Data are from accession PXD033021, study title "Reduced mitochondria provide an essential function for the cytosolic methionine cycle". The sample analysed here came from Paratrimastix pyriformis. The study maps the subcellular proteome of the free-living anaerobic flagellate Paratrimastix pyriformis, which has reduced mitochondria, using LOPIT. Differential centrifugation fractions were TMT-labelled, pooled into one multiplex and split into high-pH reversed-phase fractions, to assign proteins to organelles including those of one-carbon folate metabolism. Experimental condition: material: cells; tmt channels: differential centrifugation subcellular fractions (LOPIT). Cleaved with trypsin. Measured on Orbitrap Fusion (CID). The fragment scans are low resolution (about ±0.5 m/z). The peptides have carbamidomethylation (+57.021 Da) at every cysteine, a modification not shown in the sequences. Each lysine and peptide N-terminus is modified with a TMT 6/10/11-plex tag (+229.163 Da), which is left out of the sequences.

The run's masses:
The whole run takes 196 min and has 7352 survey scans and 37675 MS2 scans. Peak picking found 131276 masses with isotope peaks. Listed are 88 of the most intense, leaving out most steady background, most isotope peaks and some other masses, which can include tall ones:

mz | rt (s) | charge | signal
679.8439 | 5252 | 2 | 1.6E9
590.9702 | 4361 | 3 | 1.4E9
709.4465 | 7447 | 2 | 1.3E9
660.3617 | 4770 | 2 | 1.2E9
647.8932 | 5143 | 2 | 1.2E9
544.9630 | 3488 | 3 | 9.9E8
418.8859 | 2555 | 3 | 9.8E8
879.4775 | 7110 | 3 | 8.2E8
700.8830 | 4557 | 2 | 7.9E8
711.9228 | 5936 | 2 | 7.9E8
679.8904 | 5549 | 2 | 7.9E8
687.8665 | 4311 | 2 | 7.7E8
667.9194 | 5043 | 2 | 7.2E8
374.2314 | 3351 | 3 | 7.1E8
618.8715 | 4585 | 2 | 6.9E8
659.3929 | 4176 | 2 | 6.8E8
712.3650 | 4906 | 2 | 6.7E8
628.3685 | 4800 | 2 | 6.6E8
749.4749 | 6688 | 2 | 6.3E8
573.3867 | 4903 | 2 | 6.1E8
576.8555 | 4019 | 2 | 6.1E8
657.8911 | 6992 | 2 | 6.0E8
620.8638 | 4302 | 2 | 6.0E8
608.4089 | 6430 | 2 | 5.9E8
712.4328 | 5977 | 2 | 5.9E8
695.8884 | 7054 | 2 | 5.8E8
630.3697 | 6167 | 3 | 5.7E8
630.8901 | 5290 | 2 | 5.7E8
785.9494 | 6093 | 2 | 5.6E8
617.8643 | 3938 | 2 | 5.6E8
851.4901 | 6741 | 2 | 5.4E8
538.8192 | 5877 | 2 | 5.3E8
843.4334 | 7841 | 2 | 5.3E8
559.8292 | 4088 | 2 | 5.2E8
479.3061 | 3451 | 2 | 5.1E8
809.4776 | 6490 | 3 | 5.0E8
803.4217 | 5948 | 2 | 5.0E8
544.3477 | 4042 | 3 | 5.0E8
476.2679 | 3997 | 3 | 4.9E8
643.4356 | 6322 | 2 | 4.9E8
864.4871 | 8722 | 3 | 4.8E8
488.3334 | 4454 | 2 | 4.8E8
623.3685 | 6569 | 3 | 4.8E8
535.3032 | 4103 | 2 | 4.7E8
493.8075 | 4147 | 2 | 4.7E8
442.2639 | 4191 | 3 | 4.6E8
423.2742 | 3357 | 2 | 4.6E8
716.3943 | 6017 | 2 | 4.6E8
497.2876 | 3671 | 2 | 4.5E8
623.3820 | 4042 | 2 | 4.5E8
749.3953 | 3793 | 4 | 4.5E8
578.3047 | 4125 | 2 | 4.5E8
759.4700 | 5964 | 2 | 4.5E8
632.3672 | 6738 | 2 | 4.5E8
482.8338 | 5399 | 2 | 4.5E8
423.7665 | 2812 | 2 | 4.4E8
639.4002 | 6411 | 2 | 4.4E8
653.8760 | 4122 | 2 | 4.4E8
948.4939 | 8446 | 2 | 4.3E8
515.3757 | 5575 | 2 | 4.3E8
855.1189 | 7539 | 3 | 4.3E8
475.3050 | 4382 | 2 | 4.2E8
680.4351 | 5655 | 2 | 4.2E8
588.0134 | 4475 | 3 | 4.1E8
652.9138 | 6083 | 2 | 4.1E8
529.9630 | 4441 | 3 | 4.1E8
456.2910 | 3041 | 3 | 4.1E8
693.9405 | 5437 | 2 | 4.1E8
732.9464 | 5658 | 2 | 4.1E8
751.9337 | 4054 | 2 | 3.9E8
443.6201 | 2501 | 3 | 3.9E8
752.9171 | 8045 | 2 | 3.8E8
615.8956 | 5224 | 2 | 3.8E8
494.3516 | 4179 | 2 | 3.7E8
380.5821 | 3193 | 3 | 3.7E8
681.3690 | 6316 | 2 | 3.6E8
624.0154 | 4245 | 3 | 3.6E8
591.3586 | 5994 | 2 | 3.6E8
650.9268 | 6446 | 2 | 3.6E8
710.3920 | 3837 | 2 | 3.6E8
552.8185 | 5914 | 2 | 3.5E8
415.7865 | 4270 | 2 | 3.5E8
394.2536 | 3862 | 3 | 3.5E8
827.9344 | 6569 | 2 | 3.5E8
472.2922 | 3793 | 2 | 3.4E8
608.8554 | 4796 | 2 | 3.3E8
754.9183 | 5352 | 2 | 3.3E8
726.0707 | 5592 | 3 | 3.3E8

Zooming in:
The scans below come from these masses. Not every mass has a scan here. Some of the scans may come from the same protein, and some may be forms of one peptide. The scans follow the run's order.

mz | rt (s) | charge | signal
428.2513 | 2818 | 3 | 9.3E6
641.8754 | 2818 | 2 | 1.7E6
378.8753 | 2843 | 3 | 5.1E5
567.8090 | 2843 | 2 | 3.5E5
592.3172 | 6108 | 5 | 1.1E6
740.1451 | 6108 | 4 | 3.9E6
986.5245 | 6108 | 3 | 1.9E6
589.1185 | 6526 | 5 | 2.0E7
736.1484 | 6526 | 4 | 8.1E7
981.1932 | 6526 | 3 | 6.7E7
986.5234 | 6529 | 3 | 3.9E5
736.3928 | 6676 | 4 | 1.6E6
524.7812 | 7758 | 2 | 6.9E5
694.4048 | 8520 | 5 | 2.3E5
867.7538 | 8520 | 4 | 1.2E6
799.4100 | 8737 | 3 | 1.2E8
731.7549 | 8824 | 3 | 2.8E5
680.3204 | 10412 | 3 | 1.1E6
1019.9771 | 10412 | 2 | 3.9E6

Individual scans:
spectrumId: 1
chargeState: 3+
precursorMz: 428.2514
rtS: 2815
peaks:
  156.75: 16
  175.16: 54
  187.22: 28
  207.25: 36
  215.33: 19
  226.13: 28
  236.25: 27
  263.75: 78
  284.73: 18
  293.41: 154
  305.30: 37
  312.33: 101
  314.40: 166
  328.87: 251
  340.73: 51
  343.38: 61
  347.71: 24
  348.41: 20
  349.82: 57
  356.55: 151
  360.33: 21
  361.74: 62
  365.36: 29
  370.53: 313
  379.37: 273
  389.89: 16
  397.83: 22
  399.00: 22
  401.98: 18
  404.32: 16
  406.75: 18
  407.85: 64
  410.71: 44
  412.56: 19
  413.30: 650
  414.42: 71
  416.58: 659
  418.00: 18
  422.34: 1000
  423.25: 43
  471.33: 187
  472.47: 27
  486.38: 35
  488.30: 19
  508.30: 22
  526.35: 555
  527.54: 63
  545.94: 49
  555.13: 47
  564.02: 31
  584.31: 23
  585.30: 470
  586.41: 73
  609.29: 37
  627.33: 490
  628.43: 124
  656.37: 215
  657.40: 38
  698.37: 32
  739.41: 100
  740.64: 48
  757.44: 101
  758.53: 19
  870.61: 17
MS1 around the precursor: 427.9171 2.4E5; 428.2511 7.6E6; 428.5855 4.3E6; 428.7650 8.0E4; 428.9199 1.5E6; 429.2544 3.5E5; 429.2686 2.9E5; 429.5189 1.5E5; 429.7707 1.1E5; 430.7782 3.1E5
Proposed peptide: LQNATLTHR
Est. probability: 99%
Labelled peaks: 175.16 -> y1, 263.75 -> y4²⁺, 293.41 -> b3²⁺, 312.33 -> y2, 314.40 -> y5²⁺ or y8³⁺, 328.87 -> b4²⁺, 343.38 -> b1, 349.82 -> y6²⁺, 370.53 -> b5-H2O²⁺, 379.37 -> b5²⁺, 413.30 -> y3, 414.42 -> y3 M+1, 422.34 -> parent-H2O³⁺, 471.33 -> b2, 472.47 -> b2 M+1, 486.38 -> b7²⁺, 508.30 -> y4-H2O, 526.35 -> y4, 527.54 -> y4 M+1, 585.30 -> b3, 586.41 -> b3 M+1, 627.33 -> y5, 628.43 -> y5 M+1, 656.37 -> b4, 657.40 -> b4 M+1, 698.37 -> y6, 739.41 -> b5-H2O, 757.44 -> b5, 758.53 -> b5 M+1, 870.61 -> b6

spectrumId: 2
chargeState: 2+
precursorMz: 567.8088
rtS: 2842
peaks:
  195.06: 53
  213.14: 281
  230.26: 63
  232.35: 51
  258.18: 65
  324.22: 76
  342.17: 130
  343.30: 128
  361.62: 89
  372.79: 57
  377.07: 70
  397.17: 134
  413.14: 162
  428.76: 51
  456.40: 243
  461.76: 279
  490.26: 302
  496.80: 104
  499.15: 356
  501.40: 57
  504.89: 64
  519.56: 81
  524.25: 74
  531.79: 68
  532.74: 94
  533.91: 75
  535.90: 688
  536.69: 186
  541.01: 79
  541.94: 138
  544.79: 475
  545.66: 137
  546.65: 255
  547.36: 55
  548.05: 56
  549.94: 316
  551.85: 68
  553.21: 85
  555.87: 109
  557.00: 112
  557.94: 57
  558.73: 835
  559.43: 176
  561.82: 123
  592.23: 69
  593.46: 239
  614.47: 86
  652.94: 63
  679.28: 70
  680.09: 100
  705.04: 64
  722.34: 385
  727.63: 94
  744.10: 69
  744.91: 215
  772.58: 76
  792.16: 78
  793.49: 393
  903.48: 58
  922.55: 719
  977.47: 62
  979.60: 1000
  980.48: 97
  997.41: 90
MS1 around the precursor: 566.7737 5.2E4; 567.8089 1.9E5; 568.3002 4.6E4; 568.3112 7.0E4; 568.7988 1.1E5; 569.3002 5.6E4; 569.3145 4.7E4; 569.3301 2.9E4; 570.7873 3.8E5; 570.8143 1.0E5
Proposed peptide: LLHEAEGH
Est. probability: 99%
Labelled peaks: 195.06 -> y2-H2O, 213.14 -> y2, 324.22 -> y3-H2O, 342.17 -> y3, 343.30 -> b1, 397.17 -> y7²⁺ or b5²⁺, 413.14 -> y4, 456.40 -> b2, 461.76 -> b6²⁺, 490.26 -> b7²⁺, 524.25 -> y5-H2O, 558.73 -> parent-H2O²⁺, 593.46 -> b3, 679.28 -> y6, 722.34 -> b4, 793.49 -> b5, 922.55 -> b6, 979.60 -> b7, 980.48 -> b7 M+1

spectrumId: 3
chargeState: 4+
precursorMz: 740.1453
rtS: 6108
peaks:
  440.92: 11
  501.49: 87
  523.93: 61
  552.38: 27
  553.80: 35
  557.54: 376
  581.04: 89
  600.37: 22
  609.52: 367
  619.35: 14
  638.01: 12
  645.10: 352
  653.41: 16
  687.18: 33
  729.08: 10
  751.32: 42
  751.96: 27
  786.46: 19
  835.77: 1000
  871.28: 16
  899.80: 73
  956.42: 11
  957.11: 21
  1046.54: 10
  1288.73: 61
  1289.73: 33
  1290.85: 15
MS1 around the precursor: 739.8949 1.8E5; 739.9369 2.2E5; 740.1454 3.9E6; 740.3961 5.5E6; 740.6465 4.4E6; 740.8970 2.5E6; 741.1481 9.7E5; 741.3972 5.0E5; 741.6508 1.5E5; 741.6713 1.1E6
Proposed peptide: NVDDLLM[+15.9949]GGGAPAPVAQPEAPAHAGK
Est. probability: 90%
Labelled peaks: 501.49 -> y13³⁺, 523.93 -> b7²⁺, 552.38 -> b8²⁺, 553.80 -> y9²⁺, 557.54 -> y15³⁺, 581.04 -> b9²⁺ or y16³⁺, 609.52 -> b10²⁺, 645.10 -> b11²⁺, 687.18 -> y20³⁺, 751.32 -> y13²⁺, 786.46 -> b5, 835.77 -> y15²⁺, 1288.73 -> b11, 1289.73 -> b11 M+1

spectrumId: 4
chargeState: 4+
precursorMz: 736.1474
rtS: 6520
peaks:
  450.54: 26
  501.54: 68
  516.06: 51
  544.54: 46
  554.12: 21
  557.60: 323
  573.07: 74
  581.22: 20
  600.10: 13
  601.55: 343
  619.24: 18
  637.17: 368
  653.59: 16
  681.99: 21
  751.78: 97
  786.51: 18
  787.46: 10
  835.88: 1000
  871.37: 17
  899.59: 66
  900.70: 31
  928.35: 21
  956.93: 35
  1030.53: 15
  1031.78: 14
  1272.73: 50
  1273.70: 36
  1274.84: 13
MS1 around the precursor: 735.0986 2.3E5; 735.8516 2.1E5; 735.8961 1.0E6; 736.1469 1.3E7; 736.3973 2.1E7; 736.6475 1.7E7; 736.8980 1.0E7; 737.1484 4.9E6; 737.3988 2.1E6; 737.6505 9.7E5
Relative to scan 3, the neutral mass is about 15.99 Da lighter. The peaks in common include that scan's b5, y9²⁺, y13²⁺, y13³⁺, y15²⁺ and y15³⁺. Moved by the same mass, divided by the ion's charge: that scan's b8²⁺ to 544.54, b10²⁺ to 601.55, b11 to 1272.73, b11²⁺ to 637.17, y20³⁺ to 681.99.
Proposed peptide: NVDDLLMGGGAPAPVAQPEAPAHAGK
Est. probability: 90%
Labelled peaks: 501.54 -> y13³⁺, 544.54 -> b8²⁺, 554.12 -> y9²⁺, 557.60 -> y15³⁺, 581.22 -> y16³⁺, 601.55 -> b10²⁺, 637.17 -> b11²⁺, 681.99 -> y20³⁺, 751.78 -> y13²⁺, 786.51 -> b5, 787.46 -> b5 M+1, 835.88 -> y15²⁺, 928.35 -> y18²⁺, 956.93 -> y19²⁺, 1272.73 -> b11, 1273.70 -> b11 M+1

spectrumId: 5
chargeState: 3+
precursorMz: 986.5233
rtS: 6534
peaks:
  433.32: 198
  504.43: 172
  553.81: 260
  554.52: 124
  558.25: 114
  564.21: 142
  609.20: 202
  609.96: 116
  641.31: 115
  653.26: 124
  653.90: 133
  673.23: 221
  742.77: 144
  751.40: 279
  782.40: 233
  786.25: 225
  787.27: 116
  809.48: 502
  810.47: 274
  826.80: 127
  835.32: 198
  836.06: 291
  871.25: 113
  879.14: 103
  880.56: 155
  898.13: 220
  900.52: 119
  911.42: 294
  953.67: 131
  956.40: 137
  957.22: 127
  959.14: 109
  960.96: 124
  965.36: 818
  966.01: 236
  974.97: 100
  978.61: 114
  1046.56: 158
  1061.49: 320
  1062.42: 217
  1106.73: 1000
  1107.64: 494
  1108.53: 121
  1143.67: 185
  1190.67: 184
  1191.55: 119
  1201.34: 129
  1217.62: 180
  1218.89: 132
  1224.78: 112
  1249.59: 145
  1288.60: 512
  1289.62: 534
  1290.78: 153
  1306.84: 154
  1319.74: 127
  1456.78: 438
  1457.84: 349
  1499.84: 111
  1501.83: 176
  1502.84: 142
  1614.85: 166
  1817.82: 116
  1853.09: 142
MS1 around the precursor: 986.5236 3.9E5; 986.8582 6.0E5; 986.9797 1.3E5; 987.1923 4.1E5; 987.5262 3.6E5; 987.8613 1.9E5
Same neutral mass as scan 3, in a different charge state, but 7 min later. The peaks in common include scan 3's b5, b11, y9²⁺, y13²⁺ and y15²⁺.
Proposed peptide: NVDDLLM[+15.9949]GGGAPAPVAQPEAPAHAGK
Est. probability: 99%
Labelled peaks: 433.32 -> y2, 504.43 -> y3, 553.81 -> y9²⁺, 558.25 -> b3, 641.31 -> y4, 673.23 -> b4, 751.40 -> y13²⁺, 786.25 -> b5, 809.48 -> y6, 810.47 -> y6 M+1, 835.32 -> y15²⁺, 871.25 -> y16²⁺, 880.56 -> y7, 956.40 -> y19²⁺, 966.01 -> b18-H2O²⁺, 974.97 -> b18²⁺, 1046.56 -> b7, 1106.73 -> y9, 1107.64 -> y9 M+1, 1217.62 -> b10, 1288.60 -> b11, 1456.78 -> b13, 1457.84 -> b13 M+1, 1501.83 -> y13, 1502.84 -> y13 M+1

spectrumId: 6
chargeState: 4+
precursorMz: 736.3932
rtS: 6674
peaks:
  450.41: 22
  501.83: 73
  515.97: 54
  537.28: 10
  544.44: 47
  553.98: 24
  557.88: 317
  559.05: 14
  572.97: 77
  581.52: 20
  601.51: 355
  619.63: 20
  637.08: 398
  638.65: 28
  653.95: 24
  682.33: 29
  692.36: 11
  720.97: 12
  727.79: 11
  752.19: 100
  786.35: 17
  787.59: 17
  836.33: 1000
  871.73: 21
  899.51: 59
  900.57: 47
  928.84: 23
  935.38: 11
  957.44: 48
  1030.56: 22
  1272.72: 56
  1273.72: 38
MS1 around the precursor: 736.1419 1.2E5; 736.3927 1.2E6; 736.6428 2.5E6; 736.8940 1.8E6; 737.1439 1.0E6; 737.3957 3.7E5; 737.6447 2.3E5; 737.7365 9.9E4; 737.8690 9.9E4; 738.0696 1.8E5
Relative to scan 4, this peptide measures about 0.98 Da heavier. Recurring here: that scan's b11²⁺, y9²⁺, y13²⁺, y13³⁺, y15²⁺, y15³⁺, y18²⁺ and y20³⁺.
Proposed peptide: NVDDLLMGGGAPAPVAQ[+0.9840]PEAPAHAGK
Est. probability: 75%
Labelled peaks: 501.83 -> y13³⁺, 553.98 -> y9²⁺, 557.88 -> y15³⁺, 601.51 -> b10²⁺, 637.08 -> b11²⁺, 638.65 -> y19³⁺, 653.95 -> y11²⁺, 682.33 -> y20³⁺, 752.19 -> y13²⁺, 836.33 -> y15²⁺, 871.73 -> y16²⁺, 899.51 -> b6, 928.84 -> y18²⁺, 1030.56 -> b7, 1272.72 -> b11, 1273.72 -> b11 M+1

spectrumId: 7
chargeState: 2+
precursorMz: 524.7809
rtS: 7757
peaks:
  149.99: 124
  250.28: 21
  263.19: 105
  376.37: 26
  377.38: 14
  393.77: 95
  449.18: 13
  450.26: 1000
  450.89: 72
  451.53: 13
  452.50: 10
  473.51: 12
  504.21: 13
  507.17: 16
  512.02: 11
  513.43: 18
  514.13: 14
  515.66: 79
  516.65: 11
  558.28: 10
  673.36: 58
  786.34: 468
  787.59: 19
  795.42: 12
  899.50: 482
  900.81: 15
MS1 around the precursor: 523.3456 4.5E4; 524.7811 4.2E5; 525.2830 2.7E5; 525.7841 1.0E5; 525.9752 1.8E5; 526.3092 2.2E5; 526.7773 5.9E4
Proposed peptide: NVDDLLM
Est. probability: 98%
Labelled peaks: 149.99 -> y1, 263.19 -> y2, 376.37 -> y3, 515.66 -> parent-H2O²⁺, 673.36 -> b4, 786.34 -> b5, 899.50 -> b6

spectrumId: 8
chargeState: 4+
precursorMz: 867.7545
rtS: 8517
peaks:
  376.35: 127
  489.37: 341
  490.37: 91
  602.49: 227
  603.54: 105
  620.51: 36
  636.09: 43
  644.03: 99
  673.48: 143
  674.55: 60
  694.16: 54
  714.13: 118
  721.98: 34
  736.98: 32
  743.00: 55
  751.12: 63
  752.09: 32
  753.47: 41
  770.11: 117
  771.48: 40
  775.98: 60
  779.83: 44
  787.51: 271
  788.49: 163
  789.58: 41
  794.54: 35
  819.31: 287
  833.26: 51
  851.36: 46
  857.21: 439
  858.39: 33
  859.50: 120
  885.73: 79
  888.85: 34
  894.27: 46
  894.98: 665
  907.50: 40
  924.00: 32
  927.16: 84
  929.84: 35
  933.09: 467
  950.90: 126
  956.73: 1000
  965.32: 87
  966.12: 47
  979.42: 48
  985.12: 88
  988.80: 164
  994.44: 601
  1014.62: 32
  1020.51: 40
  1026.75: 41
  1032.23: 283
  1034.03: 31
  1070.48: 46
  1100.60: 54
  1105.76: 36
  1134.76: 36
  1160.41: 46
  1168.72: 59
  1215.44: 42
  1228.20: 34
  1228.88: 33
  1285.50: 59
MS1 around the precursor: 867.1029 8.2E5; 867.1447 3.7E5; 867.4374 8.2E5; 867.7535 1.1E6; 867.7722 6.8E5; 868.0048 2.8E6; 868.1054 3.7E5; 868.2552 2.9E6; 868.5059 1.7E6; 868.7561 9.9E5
Proposed peptide: CVYAALILHDDKAPISVENINAILK
Est. probability: 99%
Labelled peaks: 376.35 -> y1, 489.37 -> y2, 490.37 -> y2 M+1, 602.49 -> y3, 603.54 -> y3 M+1, 644.03 -> b13³⁺, 673.48 -> y4, 674.55 -> y4 M+1, 714.13 -> b15³⁺, 721.98 -> y11²⁺, 787.51 -> y5, 788.49 -> y5 M+1, 794.54 -> b5, 857.21 -> b19³⁺, 894.98 -> b20³⁺, 907.50 -> b6, 965.32 -> b13²⁺, 1014.62 -> y7, 1020.51 -> b7

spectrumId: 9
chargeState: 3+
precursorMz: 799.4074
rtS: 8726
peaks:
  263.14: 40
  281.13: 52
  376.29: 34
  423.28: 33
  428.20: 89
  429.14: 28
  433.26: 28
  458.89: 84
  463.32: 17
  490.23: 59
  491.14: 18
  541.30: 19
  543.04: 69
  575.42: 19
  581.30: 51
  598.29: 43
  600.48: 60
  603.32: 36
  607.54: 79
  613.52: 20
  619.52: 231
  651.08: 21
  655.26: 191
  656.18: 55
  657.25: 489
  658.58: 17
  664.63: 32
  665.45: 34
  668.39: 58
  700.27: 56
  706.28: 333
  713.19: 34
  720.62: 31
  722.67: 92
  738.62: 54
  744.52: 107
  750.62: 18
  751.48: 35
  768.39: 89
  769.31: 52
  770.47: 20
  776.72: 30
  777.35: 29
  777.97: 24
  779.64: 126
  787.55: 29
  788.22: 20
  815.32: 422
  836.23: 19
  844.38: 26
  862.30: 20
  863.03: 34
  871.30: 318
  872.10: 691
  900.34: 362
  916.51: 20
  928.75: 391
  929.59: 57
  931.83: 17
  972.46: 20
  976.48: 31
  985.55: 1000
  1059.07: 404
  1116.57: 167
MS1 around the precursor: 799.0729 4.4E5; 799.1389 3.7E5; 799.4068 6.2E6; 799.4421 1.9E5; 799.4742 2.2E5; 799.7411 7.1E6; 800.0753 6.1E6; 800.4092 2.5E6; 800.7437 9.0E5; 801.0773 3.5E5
Proposed peptide: KEEAPAEDDGGALGGLFDF
Est. probability: 99%
Labelled peaks: 263.14 -> y2-H2O, 281.13 -> y2, 423.28 -> b3²⁺, 428.20 -> y3, 429.14 -> y3 M+1, 458.89 -> b4²⁺, 598.29 -> y5, 607.54 -> b7²⁺, 655.26 -> y6, 656.18 -> y6 M+1, 722.67 -> b9²⁺, 768.39 -> y7, 769.31 -> y7 M+1, 779.64 -> b11²⁺, 815.32 -> b12²⁺, 871.30 -> b13²⁺, 900.34 -> b14²⁺, 916.51 -> b4, 928.75 -> b15²⁺

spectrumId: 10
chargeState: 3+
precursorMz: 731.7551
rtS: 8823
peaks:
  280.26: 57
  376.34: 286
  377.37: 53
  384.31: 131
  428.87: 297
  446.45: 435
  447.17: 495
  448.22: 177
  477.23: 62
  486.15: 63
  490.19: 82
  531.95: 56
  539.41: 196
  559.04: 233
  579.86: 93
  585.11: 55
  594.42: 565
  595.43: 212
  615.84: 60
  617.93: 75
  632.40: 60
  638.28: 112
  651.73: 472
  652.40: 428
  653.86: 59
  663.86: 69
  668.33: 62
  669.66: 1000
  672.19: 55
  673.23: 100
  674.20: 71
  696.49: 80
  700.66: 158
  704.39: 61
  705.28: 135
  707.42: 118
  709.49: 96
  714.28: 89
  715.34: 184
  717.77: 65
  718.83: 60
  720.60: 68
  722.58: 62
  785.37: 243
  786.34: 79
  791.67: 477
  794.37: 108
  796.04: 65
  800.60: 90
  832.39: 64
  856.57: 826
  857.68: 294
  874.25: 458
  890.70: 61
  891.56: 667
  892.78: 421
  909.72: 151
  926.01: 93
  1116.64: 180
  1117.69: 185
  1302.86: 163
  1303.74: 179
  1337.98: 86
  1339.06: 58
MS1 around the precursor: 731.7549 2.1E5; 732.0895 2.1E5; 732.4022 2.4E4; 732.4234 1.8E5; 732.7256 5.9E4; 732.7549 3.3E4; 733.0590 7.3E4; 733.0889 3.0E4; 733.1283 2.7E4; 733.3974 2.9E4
Proposed peptide: AANVTVAPYWPSLFAK
Est. probability: 99%
Labelled peaks: 376.34 -> y1, 377.37 -> y1 M+1, 428.87 -> b7²⁺, 446.45 -> y6²⁺, 447.17 -> y2, 448.22 -> y2 M+1, 477.23 -> b8²⁺, 539.41 -> y7²⁺, 559.04 -> b9²⁺, 594.42 -> y3, 595.43 -> y3 M+1, 651.73 -> b10²⁺, 668.33 -> b5-H2O, 669.66 -> y9²⁺, 700.66 -> b11²⁺, 705.28 -> y10²⁺, 707.42 -> y4, 785.37 -> b6, 786.34 -> b6 M+1, 791.67 -> b13-H2O²⁺, 796.04 -> y12-H2O²⁺, 800.60 -> b13²⁺, 856.57 -> b7, 857.68 -> b7 M+1, 874.25 -> b14²⁺, 891.56 -> y6, 909.72 -> b15²⁺, 1116.64 -> b9, 1302.86 -> b10

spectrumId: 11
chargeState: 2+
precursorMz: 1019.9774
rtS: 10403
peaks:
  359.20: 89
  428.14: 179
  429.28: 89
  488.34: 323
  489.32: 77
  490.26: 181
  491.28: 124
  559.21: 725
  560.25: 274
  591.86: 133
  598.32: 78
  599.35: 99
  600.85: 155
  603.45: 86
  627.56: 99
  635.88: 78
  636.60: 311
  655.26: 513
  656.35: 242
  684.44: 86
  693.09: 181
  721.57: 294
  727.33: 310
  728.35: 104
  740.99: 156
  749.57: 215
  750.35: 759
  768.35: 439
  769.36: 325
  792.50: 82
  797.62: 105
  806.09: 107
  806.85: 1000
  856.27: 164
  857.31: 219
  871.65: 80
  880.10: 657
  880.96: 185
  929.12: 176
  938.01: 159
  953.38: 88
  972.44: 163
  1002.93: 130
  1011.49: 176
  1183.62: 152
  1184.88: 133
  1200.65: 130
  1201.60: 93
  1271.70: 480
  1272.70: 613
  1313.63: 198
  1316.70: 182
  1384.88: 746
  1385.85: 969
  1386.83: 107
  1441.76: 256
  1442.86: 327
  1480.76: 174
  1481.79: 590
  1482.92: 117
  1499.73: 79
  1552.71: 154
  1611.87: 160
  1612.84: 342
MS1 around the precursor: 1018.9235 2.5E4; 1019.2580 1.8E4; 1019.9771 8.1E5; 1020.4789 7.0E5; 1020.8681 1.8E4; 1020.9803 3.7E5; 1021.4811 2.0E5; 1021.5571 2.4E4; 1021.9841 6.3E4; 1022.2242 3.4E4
Compared with scan 9, the neutral mass is about 357.26 Da lighter. Shared peaks include scan 9's y3, y5, y6 and y7. Shifted by that mass: scan 9's b4 to 559.21 (b3 here).
Proposed peptide: EEAPAEDDGGALGGLFDF
Est. probability: 99%
Labelled peaks: 359.20 -> b1, 428.14 -> y3, 488.34 -> b2, 489.32 -> b2 M+1, 559.21 -> b3, 560.25 -> b3 M+1, 598.32 -> y5, 655.26 -> y6, 727.33 -> b5, 728.35 -> b5 M+1, 768.35 -> y7, 856.27 -> b6, 953.38 -> y10 or b7-H2O, 1183.62 -> y12, 1200.65 -> b10, 1201.60 -> b10 M+1, 1271.70 -> b11, 1384.88 -> b12, 1441.76 -> b13, 1480.76 -> y15 or b14-H2O, 1611.87 -> b15

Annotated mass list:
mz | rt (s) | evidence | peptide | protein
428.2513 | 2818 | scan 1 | LQNATLTHR | Small nuclear ribonucleoprotein Sm D3 (A0ABQ8UPX6)
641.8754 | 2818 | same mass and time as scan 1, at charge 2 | LQNATLTHR | Small nuclear ribonucleoprotein Sm D3 (A0ABQ8UPX6)
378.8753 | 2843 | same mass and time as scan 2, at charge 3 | LLHEAEGH | Small nuclear ribonucleoprotein Sm D3 (A0ABQ8UPX6)
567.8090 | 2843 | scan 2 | LLHEAEGH | Small nuclear ribonucleoprotein Sm D3 (A0ABQ8UPX6)
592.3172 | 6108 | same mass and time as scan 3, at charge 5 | NVDDLLM[+15.9949]GGGAPAPVAQPEAPAHAGK | 60S acidic ribosomal protein P1 (A0ABQ8U5K9)
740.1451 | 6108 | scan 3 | NVDDLLM[+15.9949]GGGAPAPVAQPEAPAHAGK | 60S acidic ribosomal protein P1 (A0ABQ8U5K9)
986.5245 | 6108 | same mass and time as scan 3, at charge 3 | NVDDLLM[+15.9949]GGGAPAPVAQPEAPAHAGK | 60S acidic ribosomal protein P1 (A0ABQ8U5K9)
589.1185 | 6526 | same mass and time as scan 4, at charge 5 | NVDDLLMGGGAPAPVAQPEAPAHAGK | 60S acidic ribosomal protein P1 (A0ABQ8U5K9)
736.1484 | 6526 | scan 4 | NVDDLLMGGGAPAPVAQPEAPAHAGK | 60S acidic ribosomal protein P1 (A0ABQ8U5K9)
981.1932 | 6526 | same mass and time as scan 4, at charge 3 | NVDDLLMGGGAPAPVAQPEAPAHAGK | 60S acidic ribosomal protein P1 (A0ABQ8U5K9)
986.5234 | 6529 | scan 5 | NVDDLLM[+15.9949]GGGAPAPVAQPEAPAHAGK | 60S acidic ribosomal protein P1 (A0ABQ8U5K9)
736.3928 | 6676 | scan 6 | NVDDLLMGGGAPAPVAQ[+0.9840]PEAPAHAGK (uncertain) | 60S acidic ribosomal protein P1 (A0ABQ8U5K9), if the peptide is right
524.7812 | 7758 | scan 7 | NVDDLLM | 60S acidic ribosomal protein P1 (A0ABQ8U5K9)
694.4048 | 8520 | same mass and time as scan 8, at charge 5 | CVYAALILHDDKAPISVENINAILK | 60S acidic ribosomal protein P1 (A0ABQ8U5K9)
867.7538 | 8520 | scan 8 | CVYAALILHDDKAPISVENINAILK | 60S acidic ribosomal protein P1 (A0ABQ8U5K9)
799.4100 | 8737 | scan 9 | KEEAPAEDDGGALGGLFDF | 60S acidic ribosomal protein P1 (A0ABQ8U5K9)
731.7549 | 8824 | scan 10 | AANVTVAPYWPSLFAK | 60S acidic ribosomal protein P1 (A0ABQ8U5K9)
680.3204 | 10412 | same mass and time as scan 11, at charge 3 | EEAPAEDDGGALGGLFDF | 60S acidic ribosomal protein P1 (A0ABQ8U5K9)
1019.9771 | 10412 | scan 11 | EEAPAEDDGGALGGLFDF | 60S acidic ribosomal protein P1 (A0ABQ8U5K9)

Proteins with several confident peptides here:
- Scans 1 and 2: 2 peptides of Small nuclear ribonucleoprotein Sm D3 (PAPYR_3121, A0ABQ8UPX6). These scans cover residues 9-16 and 43-51 of its 128 residues.
- Scans 3, 4, 5, 7, 8, 9, 10 and 11: 6 peptides of 60S acidic ribosomal protein P1 (PAPYR_11748, A0ABQ8U5K9). These scans cover residues 9-49, 55-80 and 96-114 of its 114 residues. Scan 6 may belong here too.